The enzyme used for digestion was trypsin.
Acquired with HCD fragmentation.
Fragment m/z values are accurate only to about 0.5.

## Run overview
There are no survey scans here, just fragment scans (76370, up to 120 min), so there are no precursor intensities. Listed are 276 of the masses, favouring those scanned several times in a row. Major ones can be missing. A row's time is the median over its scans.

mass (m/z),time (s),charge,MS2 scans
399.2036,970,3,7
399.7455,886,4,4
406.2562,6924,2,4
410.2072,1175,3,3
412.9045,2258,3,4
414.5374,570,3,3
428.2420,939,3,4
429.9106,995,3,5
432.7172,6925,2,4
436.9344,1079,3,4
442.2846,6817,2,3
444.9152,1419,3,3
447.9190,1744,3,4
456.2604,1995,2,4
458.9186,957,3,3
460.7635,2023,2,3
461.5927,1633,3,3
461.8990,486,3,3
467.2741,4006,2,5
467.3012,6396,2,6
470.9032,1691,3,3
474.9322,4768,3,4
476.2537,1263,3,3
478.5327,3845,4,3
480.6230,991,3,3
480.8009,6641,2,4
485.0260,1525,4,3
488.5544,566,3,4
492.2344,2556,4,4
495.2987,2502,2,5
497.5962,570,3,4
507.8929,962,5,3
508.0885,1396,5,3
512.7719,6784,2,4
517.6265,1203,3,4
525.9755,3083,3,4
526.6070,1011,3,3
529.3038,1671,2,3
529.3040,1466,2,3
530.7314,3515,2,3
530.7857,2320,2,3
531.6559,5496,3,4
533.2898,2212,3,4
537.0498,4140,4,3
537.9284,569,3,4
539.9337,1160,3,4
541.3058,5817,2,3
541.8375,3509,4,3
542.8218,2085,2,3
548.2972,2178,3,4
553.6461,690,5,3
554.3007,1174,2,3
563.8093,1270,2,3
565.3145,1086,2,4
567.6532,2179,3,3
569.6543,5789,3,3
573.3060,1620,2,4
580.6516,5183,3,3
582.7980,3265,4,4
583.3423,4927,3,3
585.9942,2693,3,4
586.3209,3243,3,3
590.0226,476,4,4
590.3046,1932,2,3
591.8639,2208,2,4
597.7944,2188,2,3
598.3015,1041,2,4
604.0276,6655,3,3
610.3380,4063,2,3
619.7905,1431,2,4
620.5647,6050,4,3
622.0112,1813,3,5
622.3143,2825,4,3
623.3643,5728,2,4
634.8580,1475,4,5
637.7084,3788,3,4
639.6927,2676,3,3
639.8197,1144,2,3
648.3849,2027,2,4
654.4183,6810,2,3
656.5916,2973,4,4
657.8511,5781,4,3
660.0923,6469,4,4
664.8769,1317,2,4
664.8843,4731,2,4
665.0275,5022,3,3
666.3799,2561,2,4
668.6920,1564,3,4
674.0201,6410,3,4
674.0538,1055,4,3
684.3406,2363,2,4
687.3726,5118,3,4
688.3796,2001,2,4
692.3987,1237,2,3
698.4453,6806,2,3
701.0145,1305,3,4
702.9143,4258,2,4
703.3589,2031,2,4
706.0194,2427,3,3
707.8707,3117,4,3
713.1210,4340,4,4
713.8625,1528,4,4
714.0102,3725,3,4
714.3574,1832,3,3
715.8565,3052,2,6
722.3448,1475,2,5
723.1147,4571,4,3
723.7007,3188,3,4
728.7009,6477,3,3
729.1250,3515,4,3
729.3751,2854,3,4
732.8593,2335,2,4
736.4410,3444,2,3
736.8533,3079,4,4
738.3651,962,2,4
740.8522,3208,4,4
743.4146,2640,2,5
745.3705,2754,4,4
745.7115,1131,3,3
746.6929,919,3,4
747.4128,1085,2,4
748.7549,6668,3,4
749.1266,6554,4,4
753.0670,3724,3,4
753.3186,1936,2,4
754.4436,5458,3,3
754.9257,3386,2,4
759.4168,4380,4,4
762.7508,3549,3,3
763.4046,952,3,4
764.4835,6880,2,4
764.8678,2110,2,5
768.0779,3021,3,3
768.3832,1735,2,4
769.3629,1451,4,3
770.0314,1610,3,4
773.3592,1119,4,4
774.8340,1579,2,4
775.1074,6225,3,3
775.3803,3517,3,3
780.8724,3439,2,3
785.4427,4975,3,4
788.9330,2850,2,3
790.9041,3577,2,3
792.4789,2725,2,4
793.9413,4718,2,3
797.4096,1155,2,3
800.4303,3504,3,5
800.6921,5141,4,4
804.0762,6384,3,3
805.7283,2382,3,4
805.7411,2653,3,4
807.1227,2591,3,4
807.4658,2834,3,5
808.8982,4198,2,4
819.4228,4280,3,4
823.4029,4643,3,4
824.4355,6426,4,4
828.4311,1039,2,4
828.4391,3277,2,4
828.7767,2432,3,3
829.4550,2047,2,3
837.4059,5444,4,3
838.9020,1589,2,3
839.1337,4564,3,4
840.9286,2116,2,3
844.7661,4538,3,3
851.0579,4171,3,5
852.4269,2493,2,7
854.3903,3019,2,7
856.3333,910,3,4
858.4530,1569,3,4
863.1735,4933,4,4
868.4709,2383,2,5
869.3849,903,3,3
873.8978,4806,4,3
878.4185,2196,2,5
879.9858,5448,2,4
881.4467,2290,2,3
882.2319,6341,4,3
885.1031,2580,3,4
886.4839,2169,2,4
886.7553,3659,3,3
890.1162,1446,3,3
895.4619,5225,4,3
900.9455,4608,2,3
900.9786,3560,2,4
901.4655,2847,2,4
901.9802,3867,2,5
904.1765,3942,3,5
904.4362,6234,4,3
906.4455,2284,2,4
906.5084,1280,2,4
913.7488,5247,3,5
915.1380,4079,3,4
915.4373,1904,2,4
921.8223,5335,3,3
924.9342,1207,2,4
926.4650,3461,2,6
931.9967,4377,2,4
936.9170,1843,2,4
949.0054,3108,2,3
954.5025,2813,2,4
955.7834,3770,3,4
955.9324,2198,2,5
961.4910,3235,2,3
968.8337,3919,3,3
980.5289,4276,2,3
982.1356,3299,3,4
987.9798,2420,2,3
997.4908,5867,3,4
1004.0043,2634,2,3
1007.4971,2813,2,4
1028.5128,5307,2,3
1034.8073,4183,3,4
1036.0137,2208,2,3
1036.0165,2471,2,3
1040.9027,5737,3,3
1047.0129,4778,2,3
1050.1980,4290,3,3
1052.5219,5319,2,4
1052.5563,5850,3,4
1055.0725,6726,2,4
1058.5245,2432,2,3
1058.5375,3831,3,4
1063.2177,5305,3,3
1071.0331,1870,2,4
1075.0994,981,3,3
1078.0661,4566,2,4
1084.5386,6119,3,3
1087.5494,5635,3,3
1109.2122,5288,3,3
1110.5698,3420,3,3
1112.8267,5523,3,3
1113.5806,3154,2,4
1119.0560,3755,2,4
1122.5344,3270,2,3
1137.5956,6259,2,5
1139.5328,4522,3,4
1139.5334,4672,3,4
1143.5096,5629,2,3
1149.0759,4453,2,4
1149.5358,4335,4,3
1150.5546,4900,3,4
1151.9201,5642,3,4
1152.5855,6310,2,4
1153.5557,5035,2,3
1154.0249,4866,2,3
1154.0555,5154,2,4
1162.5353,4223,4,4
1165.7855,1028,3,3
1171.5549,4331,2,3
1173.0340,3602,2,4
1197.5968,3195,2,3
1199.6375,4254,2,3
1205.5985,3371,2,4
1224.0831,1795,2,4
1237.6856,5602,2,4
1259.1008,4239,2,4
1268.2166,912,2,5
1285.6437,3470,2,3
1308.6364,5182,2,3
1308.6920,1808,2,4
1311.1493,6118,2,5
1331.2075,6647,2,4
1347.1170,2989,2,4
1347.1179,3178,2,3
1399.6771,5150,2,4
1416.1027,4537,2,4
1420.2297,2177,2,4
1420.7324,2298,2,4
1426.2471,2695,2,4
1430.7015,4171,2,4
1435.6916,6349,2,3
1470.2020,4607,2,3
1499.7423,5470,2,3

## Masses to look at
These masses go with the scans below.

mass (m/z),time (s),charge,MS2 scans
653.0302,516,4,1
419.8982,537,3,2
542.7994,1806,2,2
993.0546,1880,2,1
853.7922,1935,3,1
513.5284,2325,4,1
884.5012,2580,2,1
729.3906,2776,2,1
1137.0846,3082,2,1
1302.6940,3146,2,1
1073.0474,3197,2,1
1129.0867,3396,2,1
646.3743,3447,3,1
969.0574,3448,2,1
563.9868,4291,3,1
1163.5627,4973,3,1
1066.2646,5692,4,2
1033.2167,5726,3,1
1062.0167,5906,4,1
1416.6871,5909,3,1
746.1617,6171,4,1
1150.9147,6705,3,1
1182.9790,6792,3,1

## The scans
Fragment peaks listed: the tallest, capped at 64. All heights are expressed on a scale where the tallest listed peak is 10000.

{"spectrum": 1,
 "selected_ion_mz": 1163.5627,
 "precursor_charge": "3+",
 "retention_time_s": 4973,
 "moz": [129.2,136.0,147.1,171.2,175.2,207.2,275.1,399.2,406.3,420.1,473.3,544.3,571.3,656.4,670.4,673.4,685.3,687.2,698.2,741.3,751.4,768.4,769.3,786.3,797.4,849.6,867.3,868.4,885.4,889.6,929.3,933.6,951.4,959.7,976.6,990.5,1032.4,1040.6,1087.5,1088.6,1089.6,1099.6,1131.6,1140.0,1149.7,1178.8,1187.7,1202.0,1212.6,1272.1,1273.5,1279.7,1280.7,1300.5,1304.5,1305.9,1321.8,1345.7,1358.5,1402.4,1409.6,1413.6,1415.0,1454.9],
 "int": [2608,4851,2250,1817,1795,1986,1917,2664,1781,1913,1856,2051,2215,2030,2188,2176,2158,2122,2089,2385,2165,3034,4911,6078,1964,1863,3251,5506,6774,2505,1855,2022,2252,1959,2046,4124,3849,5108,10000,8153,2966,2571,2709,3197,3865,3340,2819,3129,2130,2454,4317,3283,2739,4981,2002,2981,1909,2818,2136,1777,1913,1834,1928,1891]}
Candidates, best first: {"AYGGAYDVMSSKHLLGDTNYAWPTAEIAVMGAK as its M+1 isotope": "very likely, 90%"}
Fragment ions:
147.1	y1
275.1	y3
406.3	y4
889.6	y9
990.5	y10
1087.5	y11
544.3	y11^2
1273.5	y12
1140.0	y32^3
175.2	b4^2
420.1	b5
698.2	b7
1300.5	b24^2
867.3	b24^3
1212.6	b12-18
207.2	a2
797.4	b8 or b15^2
136.0	imm(Y)
1088.6	y11 isotope

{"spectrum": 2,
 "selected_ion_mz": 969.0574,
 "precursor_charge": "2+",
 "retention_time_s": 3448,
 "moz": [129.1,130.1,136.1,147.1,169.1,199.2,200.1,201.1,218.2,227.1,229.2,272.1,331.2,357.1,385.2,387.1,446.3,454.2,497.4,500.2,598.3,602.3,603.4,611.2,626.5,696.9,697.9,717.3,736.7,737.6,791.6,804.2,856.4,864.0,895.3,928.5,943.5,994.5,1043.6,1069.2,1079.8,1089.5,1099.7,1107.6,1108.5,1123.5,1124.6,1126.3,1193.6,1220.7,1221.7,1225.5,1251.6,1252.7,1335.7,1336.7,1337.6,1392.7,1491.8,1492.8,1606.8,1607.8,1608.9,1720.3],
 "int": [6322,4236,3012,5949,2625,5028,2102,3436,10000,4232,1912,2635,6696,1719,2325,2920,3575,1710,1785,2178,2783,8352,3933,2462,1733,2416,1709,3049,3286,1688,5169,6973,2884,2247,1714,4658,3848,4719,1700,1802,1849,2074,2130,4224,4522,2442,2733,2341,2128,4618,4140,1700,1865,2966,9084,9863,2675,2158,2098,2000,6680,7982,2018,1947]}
Candidates, best first: {"LIEPTRGQVLIDGVDIAK": "near certain, 99%"}
Fragment ions:
147.1	y1
218.2	y2
331.2	y3
446.3	y4
602.3	y6
717.3	y7
943.5	y9
791.6	y15^2
227.1	b2
895.3	b8
994.5	b9
1107.6	b10
1220.7	b11
1335.7	b12
1392.7	b13
696.9	b13^2
1491.8	b14
1606.8	b15
804.2	b15^2
129.1	y1-18
201.1	y2-17
199.2	a2
603.4	y6 isotope
1221.7	b11 isotope
1492.8	b14 isotope
1607.8	b15 isotope

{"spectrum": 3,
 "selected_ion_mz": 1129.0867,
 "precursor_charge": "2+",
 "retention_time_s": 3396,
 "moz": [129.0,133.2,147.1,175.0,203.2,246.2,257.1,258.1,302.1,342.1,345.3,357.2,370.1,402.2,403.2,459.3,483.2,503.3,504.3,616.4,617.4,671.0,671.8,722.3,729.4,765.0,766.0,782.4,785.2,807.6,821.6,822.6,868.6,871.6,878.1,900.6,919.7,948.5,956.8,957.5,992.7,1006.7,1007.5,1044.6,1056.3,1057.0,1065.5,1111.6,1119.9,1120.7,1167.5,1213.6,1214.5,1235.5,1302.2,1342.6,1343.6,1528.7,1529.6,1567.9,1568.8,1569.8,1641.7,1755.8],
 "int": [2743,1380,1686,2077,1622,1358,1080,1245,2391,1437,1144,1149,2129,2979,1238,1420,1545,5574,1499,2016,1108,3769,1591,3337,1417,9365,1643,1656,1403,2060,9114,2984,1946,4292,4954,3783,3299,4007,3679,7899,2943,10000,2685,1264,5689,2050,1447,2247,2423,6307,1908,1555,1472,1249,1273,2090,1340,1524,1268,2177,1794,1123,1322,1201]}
Candidates, best first: {"AMVVDQFREHEGEIITGVVK": "near certain, 99%"}
Fragment ions:
147.1	y1
246.2	y2
345.3	y3
402.2	y4
503.3	y5
616.4	y6
729.4	y7
1044.6	y10
807.6	y14^2
871.6	y15^2
203.2	b2
302.1	b3
1213.6	b10
1342.6	b11
1528.7	b13
765.0	b13^2
1641.7	b14
821.6	b14^2
878.1	b15^2
956.8	b17^2
1006.7	b18^2
1056.3	b19^2
129.0	y1-18
175.0	a2
1119.9	prec-18^2
504.3	y5 isotope
1214.5	b10 isotope
1343.6	b11 isotope
1529.6	b13 isotope

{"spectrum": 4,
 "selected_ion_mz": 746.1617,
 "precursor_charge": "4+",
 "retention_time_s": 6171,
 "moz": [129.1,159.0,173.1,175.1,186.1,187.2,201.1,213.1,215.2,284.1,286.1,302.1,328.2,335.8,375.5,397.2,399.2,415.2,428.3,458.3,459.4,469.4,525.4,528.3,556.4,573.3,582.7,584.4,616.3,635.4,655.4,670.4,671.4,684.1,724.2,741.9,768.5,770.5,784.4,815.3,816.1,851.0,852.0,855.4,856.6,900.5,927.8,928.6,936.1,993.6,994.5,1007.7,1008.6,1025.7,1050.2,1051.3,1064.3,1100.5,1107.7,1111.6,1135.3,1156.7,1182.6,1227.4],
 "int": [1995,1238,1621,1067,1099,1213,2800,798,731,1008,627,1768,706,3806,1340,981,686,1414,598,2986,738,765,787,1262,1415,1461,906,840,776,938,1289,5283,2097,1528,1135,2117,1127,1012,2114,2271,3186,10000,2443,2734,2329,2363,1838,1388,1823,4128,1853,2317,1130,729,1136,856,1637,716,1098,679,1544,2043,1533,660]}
Candidates, best first: {"AETLIGKGLIDAVAFGRDWIANPDLVAR": "near certain, 99%"}
Fragment ions:
175.1	y1
458.3	y4
573.3	y5
670.4	y6
335.8	y6^2
784.4	y7
855.4	y8
428.3	y8^2
635.4	y11^2
815.3	y14^2
851.0	y15^2
900.5	y16^2
936.1	y17^2
993.6	y18^2
1050.2	y19^2
1135.3	y21^2
201.1	b2
302.1	b3
415.2	b4
528.3	b5
1111.6	b11
1182.6	b12
1007.7	b19^2
1064.3	b20^2
1156.7	b22^2
328.2	y3-17
284.1	b3-18
397.2	b4-18
173.1	a2 or y3^2
556.4	b11^2 or y5-17
159.0	imm(W)
459.4	y4 isotope
671.4	y6 isotope

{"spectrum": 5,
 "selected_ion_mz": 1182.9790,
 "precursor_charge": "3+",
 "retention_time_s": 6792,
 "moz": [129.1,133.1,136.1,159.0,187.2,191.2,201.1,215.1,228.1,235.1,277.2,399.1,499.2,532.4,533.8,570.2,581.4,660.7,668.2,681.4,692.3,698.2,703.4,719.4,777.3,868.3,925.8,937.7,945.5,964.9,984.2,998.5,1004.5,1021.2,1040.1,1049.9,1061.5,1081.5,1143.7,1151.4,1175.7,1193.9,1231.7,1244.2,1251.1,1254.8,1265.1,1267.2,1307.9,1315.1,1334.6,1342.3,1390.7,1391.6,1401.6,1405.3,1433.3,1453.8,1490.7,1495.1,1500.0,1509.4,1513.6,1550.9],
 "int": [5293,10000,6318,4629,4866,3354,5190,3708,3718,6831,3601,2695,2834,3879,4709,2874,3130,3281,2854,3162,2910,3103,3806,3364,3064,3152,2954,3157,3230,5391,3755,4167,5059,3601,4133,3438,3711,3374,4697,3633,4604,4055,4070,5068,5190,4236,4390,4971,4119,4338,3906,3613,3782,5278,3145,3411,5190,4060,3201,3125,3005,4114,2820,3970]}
Candidates, best first: unidentified

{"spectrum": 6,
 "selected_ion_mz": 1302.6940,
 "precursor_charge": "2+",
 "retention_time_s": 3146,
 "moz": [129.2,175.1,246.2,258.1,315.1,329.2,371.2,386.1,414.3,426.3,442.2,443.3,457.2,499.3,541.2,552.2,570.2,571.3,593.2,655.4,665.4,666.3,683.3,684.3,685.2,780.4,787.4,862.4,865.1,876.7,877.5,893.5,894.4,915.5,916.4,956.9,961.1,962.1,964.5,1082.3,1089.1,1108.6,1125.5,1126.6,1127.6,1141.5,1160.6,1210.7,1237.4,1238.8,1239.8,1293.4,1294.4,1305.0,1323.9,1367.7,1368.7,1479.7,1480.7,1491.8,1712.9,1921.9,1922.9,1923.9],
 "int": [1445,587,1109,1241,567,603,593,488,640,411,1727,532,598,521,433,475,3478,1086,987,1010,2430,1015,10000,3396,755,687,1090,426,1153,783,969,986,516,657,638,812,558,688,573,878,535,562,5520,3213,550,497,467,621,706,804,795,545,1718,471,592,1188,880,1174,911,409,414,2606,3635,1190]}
Candidates, best first: {"IAAGEKIPLSQEEIPLQGHAFEAR": "near certain, 99%"}
Fragment ions:
175.1	y1
246.2	y2
593.2	y5
787.4	y7
915.5	y8
1125.5	y10
1238.8	y11
1367.7	y12
1921.9	y17
1082.3	y19^2
1210.7	y22^2
442.2	b5
570.2	b6
683.3	b7
780.4	b8
893.5	b9
1108.6	b11
552.2	b6-18
665.4	b7-18
414.3	a5
655.4	a7
1479.7	b14 or y13-17
443.3	b5 isotope
571.3	b6 isotope
684.3	b7 isotope
894.4	b9 isotope
1126.6	y10 isotope
1368.7	y12 isotope
1922.9	y17 isotope

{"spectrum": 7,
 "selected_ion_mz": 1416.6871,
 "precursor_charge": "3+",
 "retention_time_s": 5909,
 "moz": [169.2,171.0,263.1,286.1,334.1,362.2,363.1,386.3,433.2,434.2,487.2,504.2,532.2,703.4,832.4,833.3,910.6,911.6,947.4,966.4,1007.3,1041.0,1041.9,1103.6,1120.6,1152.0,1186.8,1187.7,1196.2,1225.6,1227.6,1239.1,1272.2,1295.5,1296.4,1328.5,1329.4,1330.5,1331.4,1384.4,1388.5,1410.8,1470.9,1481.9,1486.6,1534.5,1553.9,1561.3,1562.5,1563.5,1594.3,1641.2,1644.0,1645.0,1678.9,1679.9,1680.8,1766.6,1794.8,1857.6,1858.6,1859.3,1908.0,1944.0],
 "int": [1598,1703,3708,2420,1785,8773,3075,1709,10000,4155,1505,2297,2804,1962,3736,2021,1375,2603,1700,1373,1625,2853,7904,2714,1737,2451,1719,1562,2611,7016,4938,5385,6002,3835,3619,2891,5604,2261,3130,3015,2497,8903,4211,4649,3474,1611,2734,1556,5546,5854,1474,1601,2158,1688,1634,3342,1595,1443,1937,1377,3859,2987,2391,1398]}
Candidates, best first: {"FDVAVGANDAYGQYDENLVQRVPKDVFMGVDELQVGMR as its M+3 isotope": "toss-up, 60%", "FDVAVGANDAYGQYDEN[Deamidated]LVQRVPKDVFMGVDELQVGMR as its M+2 isotope": "long shot, 25%", "something unlisted": "long shot, 15%"}
Fragment ions, assuming the first:
363.1	y3
703.4	y6
832.4	y7
947.4	y8
1103.6	y10
1152.0	y20^2
1041.9	y27^3
1678.9	y29^2
1196.2	y31^3
1857.6	y33^2
1295.5	y35^3
1328.5	y36^3
263.1	b2
362.2	b3
433.2	b4
532.2	b5
334.1	a3
833.3	y7 isotope

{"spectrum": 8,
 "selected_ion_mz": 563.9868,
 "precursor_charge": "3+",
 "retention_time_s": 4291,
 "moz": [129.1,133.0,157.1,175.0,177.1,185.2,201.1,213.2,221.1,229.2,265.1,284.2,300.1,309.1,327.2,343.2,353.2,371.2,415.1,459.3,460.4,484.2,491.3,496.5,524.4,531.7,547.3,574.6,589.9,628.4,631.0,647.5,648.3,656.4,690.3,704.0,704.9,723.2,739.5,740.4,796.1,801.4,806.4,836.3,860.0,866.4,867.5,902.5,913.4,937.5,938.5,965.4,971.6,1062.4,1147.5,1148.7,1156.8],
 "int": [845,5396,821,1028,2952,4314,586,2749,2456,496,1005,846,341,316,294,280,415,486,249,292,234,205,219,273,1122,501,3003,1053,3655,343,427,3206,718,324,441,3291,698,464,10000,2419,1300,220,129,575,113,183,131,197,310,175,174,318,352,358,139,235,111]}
Candidates, best first: unassigned

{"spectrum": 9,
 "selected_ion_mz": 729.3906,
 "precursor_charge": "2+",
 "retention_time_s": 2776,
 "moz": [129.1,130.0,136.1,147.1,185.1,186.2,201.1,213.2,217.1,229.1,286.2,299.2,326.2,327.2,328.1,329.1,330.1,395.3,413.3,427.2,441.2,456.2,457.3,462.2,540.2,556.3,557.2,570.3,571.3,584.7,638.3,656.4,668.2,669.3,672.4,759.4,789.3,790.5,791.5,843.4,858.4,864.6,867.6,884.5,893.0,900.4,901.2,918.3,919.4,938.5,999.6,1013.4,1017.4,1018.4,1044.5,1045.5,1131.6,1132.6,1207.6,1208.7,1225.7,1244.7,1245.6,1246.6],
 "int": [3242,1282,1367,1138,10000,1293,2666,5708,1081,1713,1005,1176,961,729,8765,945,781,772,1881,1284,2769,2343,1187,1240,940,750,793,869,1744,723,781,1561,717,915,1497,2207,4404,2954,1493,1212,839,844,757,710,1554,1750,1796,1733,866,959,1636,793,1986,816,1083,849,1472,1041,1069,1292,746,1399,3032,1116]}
Candidates, best first: {"LVDIVEPTEKTVD": "near certain, 99%"}
Fragment ions:
462.2	y4
789.3	y7
395.3	y7^2
918.3	y8
1017.4	y9
1245.6	y11
213.2	b2
328.1	b3
441.2	b4
540.2	b5
669.3	b6
1225.7	b11
1207.6	b11-18
185.1	a2
413.3	a4
919.4	y8 isotope
1018.4	y9 isotope
1246.6	y11 isotope

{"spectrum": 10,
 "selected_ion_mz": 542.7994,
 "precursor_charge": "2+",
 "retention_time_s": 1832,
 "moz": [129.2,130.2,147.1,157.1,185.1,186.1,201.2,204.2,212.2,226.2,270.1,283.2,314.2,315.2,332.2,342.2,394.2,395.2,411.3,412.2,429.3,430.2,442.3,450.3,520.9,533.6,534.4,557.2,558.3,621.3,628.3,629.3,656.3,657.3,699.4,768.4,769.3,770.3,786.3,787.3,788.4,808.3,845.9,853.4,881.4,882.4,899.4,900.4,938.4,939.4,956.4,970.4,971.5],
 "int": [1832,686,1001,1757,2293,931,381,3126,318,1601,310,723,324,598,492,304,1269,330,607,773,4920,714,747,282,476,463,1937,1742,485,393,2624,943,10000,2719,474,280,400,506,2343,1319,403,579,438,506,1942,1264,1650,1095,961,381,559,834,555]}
Candidates, best first: not identified

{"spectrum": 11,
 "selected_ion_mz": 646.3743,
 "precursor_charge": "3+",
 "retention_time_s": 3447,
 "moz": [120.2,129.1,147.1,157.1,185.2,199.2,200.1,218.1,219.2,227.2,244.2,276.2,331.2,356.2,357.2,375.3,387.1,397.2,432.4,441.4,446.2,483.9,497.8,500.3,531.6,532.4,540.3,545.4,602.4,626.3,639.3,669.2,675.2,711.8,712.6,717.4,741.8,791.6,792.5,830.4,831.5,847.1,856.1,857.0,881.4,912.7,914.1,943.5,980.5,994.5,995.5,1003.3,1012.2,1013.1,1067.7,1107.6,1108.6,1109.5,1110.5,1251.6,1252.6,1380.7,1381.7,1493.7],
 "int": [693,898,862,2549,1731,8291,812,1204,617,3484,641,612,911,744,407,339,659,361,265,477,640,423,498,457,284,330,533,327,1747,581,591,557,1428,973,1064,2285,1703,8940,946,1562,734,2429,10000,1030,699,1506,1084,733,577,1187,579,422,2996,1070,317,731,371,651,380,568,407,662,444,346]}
The same neutral mass as scan 2, in a different charge state and at about the same time. Shared peaks include that scan's y1, y2, y3, y4, y6, y7, y9 and y15^2.
Candidates, best first: {"LIEPTRGQVLIDGVDIAK": "near certain, 99%"}
Fragment ions:
147.1	y1
218.1	y2
331.2	y3
446.2	y4
602.4	y6
717.4	y7
830.4	y8
943.5	y9
791.6	y15^2
856.1	y16^2
912.7	y17^2
227.2	b2
356.2	b3
994.5	b9
497.8	b9^2
1107.6	b10
129.1	y1-18
847.1	y16-18^2
199.2	a2
831.5	y8 isotope
995.5	b9 isotope
1108.6	b10 isotope

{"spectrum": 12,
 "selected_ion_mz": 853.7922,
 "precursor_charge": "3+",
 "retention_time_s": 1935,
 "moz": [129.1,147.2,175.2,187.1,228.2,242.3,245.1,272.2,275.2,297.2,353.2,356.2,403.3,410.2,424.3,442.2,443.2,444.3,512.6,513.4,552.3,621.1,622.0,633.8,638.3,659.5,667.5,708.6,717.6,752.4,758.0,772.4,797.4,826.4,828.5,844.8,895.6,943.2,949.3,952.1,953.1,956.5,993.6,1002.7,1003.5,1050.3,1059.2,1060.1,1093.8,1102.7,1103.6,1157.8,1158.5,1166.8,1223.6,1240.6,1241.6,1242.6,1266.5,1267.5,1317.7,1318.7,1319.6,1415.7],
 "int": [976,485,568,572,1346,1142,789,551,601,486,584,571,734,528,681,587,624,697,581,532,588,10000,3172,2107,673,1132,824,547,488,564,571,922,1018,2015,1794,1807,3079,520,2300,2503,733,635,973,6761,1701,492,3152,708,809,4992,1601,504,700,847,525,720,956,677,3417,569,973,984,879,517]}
Candidates, best first: {"GGLQSITLTSSVDESQKPNTLKQK": "near certain, 99%"}
Fragment ions:
147.2	y1
275.2	y2
403.3	y3
828.5	y7
956.5	y8
1415.7	y12
708.6	y12^2
758.0	y13^2
844.8	y15^2
895.6	y16^2
952.1	y17^2
1002.7	y18^2
1059.2	y19^2
1102.7	y20^2
1166.8	y21^2
228.2	b3
356.2	b4
443.2	b5
129.1	y1-18
943.2	y17-18^2
993.6	y18-18^2
1093.8	y20-18^2
1157.8	y21-18^2
772.4	y21-18^3
752.4	b8-18
1241.6	b13-18
1242.6	b13-18 isotope

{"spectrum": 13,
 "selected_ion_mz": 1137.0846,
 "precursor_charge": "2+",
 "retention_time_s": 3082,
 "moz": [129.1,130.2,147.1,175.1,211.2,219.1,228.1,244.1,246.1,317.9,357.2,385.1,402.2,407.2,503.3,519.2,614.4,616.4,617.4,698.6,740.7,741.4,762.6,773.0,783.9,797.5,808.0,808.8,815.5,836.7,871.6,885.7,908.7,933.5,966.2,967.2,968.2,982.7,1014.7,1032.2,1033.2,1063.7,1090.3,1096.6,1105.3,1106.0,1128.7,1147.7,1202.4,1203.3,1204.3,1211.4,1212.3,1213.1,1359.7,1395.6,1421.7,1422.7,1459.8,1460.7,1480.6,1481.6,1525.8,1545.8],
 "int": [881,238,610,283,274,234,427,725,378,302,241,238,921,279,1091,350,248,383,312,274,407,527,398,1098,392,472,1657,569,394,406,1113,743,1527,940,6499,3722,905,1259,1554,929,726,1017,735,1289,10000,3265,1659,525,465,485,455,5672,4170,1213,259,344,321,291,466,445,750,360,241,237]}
Relative to scan 3, this peptide measures about 16.00 Da heavier. The peaks in common include scan 3's y1, y2, y4, y5, y6 and y15^2. Shifted by that mass, divided by the ion's charge: that scan's b2 to 219.1, b13^2 to 773.0, b18^2 to 1014.7.
Candidates, best first: {"AM[Oxidation]VVDQFREHEGEIITGVVK": "very likely, 90%"}
Fragment ions:
147.1	y1
246.1	y2
402.2	y4
503.3	y5
616.4	y6
871.6	y15^2
219.1	b2
773.0	b13^2
1014.7	b18^2
129.1	y1-18
228.1	y2-18
385.1	y4-17
1211.4	b10-18
1212.3	b10-18 isotope

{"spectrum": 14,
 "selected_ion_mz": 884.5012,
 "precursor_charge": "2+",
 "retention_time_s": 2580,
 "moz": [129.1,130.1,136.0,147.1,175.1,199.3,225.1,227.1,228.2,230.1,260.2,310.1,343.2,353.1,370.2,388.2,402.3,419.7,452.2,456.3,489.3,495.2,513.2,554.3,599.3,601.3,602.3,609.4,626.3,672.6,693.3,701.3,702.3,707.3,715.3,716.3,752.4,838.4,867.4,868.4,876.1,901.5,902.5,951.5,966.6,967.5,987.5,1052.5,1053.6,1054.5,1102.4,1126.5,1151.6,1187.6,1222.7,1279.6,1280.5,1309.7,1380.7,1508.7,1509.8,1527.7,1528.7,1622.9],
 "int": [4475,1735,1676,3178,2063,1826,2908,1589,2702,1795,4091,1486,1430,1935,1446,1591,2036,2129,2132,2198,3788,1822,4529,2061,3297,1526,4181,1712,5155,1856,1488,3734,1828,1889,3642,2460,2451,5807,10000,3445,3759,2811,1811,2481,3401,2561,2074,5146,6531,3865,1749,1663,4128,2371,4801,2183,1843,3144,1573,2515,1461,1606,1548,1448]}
Candidates, best first: {"ANRVLVVDVSPETQLK": "near certain, 99%"}
Fragment ions:
147.1	y1
260.2	y2
388.2	y3
489.3	y4
715.3	y6
901.5	y8
554.3	b5
752.4	b7
867.4	b8
966.6	b9
1053.6	b10
1279.6	b12
1380.7	b13
1508.7	b14
129.1	y1-18
370.2	y3-18
601.3	y5-17
868.4	b8 isotope
902.5	y8 isotope
967.5	b9 isotope
1054.5	b10 isotope
1280.5	b12 isotope
1509.8	b14 isotope

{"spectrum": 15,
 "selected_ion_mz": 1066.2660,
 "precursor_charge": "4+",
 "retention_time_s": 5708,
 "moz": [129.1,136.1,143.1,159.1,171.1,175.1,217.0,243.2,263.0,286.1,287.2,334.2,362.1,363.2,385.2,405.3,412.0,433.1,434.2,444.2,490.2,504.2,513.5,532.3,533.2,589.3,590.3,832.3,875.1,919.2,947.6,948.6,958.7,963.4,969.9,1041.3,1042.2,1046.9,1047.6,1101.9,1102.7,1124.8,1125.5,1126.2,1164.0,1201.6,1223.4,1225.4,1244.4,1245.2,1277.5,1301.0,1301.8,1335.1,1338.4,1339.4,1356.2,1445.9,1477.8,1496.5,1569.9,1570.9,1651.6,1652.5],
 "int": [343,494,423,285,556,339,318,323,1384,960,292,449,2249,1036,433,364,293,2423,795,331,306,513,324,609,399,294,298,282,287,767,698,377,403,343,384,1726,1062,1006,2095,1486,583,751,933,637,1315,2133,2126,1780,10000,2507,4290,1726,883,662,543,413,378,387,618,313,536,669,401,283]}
Candidates, best first: {"FDVAVGANDAYGQYDENLVQRVPKDVFM[Oxidation]GVDELQVGMR as its M+1 isotope": "likely, 75%", "FDVAVGANDAYGQYDEN[Deamidated]LVQRVPKDVFM[Oxidation]GVDELQVGMR": "long shot, 5%", "something unlisted": "long shot, 20%"}
Fragment ions, assuming the first:
175.1	y1
590.3	y5
832.3	y7
947.6	y8
919.2	y16^2
1338.4	y23^2
1569.9	y27^2
1651.6	y28^2
1201.6	y31^3
1244.4	y33^3
1301.0	y35^3
263.0	b2
362.1	b3
433.1	b4
532.3	b5
589.3	b6
1164.0	b21^2
444.2	y4-18
334.2	a3
504.2	a5
1041.3	y27-18^3 or y27-17^3
1046.9	y27^3 or y18^2
136.1	imm(Y)
434.2	b4 isotope
948.6	y8 isotope

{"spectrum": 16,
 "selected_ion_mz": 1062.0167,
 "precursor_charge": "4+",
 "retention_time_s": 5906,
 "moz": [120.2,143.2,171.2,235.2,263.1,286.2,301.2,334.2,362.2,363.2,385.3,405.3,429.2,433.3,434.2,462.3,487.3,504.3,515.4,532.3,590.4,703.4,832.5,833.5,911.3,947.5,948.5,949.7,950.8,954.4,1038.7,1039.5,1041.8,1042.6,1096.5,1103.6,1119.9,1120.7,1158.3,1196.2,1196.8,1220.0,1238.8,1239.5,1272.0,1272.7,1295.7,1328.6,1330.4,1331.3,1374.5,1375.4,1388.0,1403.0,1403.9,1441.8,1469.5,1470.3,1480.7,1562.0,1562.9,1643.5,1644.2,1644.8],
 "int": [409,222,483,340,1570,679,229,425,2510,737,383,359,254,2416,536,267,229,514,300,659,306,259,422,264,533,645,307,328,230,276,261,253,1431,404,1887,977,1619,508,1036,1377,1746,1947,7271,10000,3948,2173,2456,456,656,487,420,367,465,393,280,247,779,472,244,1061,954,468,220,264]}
Candidates, best first: {"FDVAVGANDAYGQYDENLVQRVPKDVFMGVDELQVGMR": "near certain, 99%"}
Fragment ions:
462.3	y4
590.4	y5
703.4	y6
832.5	y7
947.5	y8
1103.6	y10
1480.7	y13
1038.7	y18^2
1330.4	y23^2
1388.0	y24^2
1469.5	y25^2
1562.0	y27^2
1041.8	y27^3
1643.5	y28^2
1119.9	y29^3
1158.3	y30^3
1196.2	y31^3
1238.8	y33^3
1272.0	y34^3
263.1	b2
362.2	b3
433.3	b4
532.3	b5
235.2	a2
334.2	a3
405.3	a4
504.3	a5
434.2	b4 isotope
833.5	y7 isotope
948.5	y8 isotope

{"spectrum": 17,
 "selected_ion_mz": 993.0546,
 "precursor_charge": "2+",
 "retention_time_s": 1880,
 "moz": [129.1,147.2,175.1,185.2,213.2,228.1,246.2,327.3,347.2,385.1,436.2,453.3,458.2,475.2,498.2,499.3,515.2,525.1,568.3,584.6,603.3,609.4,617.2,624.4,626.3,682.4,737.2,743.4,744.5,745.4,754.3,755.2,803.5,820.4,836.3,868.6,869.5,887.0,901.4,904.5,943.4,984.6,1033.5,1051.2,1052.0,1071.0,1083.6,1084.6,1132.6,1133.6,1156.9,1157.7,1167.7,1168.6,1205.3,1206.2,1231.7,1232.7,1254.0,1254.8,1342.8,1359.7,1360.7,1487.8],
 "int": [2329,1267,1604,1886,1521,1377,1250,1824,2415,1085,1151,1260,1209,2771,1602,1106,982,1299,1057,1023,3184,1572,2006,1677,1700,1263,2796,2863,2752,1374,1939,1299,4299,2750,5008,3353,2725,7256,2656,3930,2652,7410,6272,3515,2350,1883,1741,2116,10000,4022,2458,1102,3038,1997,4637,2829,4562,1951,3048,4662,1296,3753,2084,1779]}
Candidates, best first: {"VLNGNQQVVETSLKQTVK": "near certain, 99%"}
Fragment ions:
147.2	y1
246.2	y2
347.2	y3
475.2	y4
603.3	y5
803.5	y7
904.5	y8
1033.5	y9
1132.6	y10
1231.7	y11
1359.7	y12
1487.8	y13
887.0	y16^2
213.2	b2
327.3	b3
498.2	b5
626.3	b6
754.3	b7
129.1	y1-18
228.1	y2-18
458.2	y4-17
1342.8	y12-17
609.4	b6-17
836.3	b8-17
185.2	a2
1133.6	y10 isotope
1232.7	y11 isotope
1360.7	y12 isotope

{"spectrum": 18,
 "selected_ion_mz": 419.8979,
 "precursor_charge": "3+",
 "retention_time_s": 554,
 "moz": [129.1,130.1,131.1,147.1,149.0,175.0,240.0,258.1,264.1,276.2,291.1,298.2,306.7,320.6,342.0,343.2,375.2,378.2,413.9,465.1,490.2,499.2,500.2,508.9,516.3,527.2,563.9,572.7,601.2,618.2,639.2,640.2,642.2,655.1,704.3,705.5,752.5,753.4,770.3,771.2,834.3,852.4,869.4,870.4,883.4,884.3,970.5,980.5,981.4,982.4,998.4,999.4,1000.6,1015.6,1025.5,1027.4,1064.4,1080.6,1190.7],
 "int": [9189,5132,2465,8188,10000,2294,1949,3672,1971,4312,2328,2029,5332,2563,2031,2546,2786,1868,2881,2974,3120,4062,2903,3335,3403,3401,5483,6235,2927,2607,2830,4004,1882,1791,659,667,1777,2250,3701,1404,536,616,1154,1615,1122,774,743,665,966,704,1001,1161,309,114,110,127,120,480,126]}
Candidates, best first: {"LQREIQDVEK": "near certain, 99%"}
Fragment ions:
147.1	y1
276.2	y2
375.2	y3
490.2	y4
618.2	y5
508.9	y8^2
572.7	y9^2
527.2	b4
264.1	b4^2
640.2	b5
320.6	b5^2
883.4	b7
129.1	y1-18
601.2	y5-17
998.4	y8-18
413.9	prec-18^3
884.3	b7 isotope

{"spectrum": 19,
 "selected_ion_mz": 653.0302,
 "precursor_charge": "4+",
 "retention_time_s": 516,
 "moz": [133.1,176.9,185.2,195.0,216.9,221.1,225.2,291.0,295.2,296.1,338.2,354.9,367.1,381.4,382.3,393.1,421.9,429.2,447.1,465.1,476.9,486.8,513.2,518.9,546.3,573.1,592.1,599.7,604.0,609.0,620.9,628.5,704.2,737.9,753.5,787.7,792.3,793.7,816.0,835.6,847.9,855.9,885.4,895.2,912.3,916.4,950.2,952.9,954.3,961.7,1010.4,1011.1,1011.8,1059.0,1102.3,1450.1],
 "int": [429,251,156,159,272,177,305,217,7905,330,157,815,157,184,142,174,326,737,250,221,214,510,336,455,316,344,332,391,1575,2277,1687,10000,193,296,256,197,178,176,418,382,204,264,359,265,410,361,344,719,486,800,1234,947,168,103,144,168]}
Candidates, best first: unassigned

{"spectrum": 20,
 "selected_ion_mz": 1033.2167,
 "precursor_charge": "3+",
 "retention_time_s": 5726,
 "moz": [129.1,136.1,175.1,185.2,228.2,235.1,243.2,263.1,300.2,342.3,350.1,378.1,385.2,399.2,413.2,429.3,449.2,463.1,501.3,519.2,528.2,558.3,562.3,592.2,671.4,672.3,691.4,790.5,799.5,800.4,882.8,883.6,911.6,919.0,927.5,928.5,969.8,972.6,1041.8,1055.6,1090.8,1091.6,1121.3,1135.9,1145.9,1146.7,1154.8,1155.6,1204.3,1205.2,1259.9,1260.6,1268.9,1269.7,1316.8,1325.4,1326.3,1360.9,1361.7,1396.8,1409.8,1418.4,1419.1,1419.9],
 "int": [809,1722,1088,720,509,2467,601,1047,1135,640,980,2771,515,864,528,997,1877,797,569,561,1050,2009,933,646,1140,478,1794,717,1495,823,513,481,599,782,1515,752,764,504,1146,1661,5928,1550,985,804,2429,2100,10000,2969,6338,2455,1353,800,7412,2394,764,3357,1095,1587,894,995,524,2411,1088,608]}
Candidates, best first: {"VYDALEVQNGN[Deamidated]ERLVLEVQQQLGGGIVR": "long shot, 30%", "VYDALEVQN[Deamidated]GNERLVLEVQQQLGGGIVR": "long shot, 25%", "VYDALEVQNGNERLVLEVQQ[Deamidated]QLGGGIVR": "long shot, 5%", "VYDALEVQNGNERLVLEVQ[Deamidated]QQLGGGIVR": "long shot, 5%", "something unlisted": "long shot, 35%"}
Fragment ions, assuming the first:
175.1	y1
501.3	y5
558.3	y6
671.4	y7
799.5	y8
927.5	y9
1055.6	y10
528.2	y10^2
1396.8	y13
1090.8	y20^2
1204.3	y22^2
1268.9	y23^2
1325.4	y24^2
1360.9	y25^2
1418.4	y26^2
263.1	b2
378.1	b3
449.2	b4
562.3	b5
691.4	b6
790.5	b7
972.6	b17^2
1259.9	y23-18^2
235.1	a2
350.1	a3
1154.8	y21^2 or y11
136.1	imm(Y)
672.3	y7 isotope
800.4	y8 isotope
928.5	y9 isotope

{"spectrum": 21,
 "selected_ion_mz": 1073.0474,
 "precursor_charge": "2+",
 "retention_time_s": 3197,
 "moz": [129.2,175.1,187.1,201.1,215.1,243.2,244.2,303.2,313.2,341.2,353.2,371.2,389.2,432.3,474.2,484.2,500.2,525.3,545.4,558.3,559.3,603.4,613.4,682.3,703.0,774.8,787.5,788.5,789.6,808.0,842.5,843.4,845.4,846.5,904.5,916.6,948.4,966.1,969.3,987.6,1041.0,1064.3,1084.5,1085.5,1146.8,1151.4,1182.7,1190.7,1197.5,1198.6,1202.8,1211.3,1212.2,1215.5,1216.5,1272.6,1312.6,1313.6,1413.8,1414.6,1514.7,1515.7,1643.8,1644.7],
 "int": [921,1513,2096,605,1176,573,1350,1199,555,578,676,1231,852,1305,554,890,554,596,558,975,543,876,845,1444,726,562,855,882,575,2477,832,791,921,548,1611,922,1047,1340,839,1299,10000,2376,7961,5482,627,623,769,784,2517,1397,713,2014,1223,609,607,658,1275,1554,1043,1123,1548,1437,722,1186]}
Candidates, best first: {"TISSLETTDLPAAYHIEQR": "near certain, 99%"}
Fragment ions:
175.1	y1
303.2	y2
432.3	y3
545.4	y4
682.3	y5
845.4	y6
916.6	y7
987.6	y8
1084.5	y9
1197.5	y10
1312.6	y11
1413.8	y12
1514.7	y13
1643.8	y14
966.1	y17^2
215.1	b2
389.2	b4
948.4	b9
371.2	b4-18
484.2	b5-18
613.4	b6-18
187.1	a2
474.2	a5
603.4	a6
1272.6	a13
1064.3	prec-18^2
846.5	y6 isotope
1085.5	y9 isotope
1198.6	y10 isotope
1414.6	y12 isotope
1515.7	y13 isotope

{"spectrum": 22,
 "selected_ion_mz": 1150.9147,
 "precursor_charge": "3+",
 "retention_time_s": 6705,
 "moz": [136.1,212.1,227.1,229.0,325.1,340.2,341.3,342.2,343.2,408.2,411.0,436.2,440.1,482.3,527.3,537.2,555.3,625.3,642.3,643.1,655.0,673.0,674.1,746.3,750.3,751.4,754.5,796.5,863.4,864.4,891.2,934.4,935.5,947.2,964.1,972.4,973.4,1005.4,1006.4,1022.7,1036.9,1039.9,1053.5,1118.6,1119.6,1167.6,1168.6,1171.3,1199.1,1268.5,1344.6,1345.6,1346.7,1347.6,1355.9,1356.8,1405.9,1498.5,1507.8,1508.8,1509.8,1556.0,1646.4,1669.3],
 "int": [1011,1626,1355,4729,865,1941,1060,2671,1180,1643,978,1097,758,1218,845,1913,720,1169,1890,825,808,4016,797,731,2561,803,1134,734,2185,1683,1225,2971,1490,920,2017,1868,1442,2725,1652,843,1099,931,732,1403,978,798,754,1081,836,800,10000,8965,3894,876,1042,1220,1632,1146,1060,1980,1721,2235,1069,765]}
Candidates, best first: {"NNLDNAVEQLRQITGNYYPELAALNVENFK": "near certain, 99%"}
Fragment ions:
408.2	y3
537.2	y4
750.3	y6
863.4	y7
934.4	y8
1005.4	y9
1118.6	y10
1344.6	y12
673.0	y12^2
1507.8	y13
754.5	y13^2
1355.9	y23^2
1669.3	y29^2
229.0	b2
342.2	b3
642.3	b6
1508.8	b13
891.2	b16^2
212.1	b2-17
325.1	b3-17
440.1	b4-17
796.5	b14-18^2
625.3	b6-17 or b11-18^2
972.4	b17^2 or y17^2
136.1	imm(Y)
643.1	b6 isotope
751.4	y6 isotope
935.5	y8 isotope
1006.4	y9 isotope
1119.6	y10 isotope
1345.6	y12 isotope
1509.8	b13 isotope

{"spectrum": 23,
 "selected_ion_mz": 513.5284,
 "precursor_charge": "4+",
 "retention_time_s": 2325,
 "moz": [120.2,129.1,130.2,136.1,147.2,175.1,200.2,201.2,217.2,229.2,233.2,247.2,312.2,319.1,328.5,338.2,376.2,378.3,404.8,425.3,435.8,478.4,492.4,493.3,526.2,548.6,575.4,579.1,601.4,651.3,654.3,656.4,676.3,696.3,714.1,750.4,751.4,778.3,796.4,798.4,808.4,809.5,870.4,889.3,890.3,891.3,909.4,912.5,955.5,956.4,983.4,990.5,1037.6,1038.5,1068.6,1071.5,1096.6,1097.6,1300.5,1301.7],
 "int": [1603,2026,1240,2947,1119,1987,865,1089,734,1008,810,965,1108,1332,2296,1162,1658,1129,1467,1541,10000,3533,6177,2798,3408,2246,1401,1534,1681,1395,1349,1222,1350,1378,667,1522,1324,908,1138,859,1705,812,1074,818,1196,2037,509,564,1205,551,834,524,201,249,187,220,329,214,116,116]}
Candidates, best first: {"QRAHYVDIIFGPQTLHR": "near certain, 99%"}
Fragment ions:
175.1	y1
312.2	y2
425.3	y3
526.2	y4
654.3	y5
751.4	y6
376.2	y6^2
808.4	y7
404.8	y7^2
955.5	y8
478.4	y8^2
1068.6	y9
247.2	b4^2
378.3	b6^2
870.4	b7
435.8	b7^2
983.4	b8
492.4	b8^2
1096.6	b9
1300.5	b11
338.2	b3-18
328.5	b5^2 or b8^3
120.2	imm(F)
136.1	imm(Y)
809.5	y7 isotope
956.4	y8 isotope
1097.6	b9 isotope

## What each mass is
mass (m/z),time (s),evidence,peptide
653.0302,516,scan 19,unlabelled
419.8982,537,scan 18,LQREIQDVEK
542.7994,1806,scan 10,unlabelled
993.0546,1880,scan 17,VLNGNQQVVETSLKQTVK
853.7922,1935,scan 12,GGLQSITLTSSVDESQKPNTLKQK
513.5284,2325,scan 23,QRAHYVDIIFGPQTLHR
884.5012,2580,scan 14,ANRVLVVDVSPETQLK
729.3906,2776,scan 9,LVDIVEPTEKTVD
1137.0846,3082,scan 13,AM[Oxidation]VVDQFREHEGEIITGVVK
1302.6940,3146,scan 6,IAAGEKIPLSQEEIPLQGHAFEAR
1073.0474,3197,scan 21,TISSLETTDLPAAYHIEQR
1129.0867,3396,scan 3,AMVVDQFREHEGEIITGVVK
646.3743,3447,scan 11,LIEPTRGQVLIDGVDIAK
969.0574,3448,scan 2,LIEPTRGQVLIDGVDIAK
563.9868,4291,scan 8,unlabelled
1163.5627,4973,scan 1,AYGGAYDVMSSKHLLGDTNYAWPTAEIAVMGAK as its M+1 isotope
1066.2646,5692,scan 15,FDVAVGANDAYGQYDENLVQRVPKDVFM[Oxidation]GVDELQVGMR as its M+1 isotope (uncertain)
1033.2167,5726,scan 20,VYDALEVQNGN[Deamidated]ERLVLEVQQQLGGGIVR (only a guess)
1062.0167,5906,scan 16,FDVAVGANDAYGQYDENLVQRVPKDVFMGVDELQVGMR
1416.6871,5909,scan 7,FDVAVGANDAYGQYDENLVQRVPKDVFMGVDELQVGMR as its M+3 isotope (uncertain)
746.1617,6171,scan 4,AETLIGKGLIDAVAFGRDWIANPDLVAR
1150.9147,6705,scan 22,NNLDNAVEQLRQITGNYYPELAALNVENFK
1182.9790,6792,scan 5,unlabelled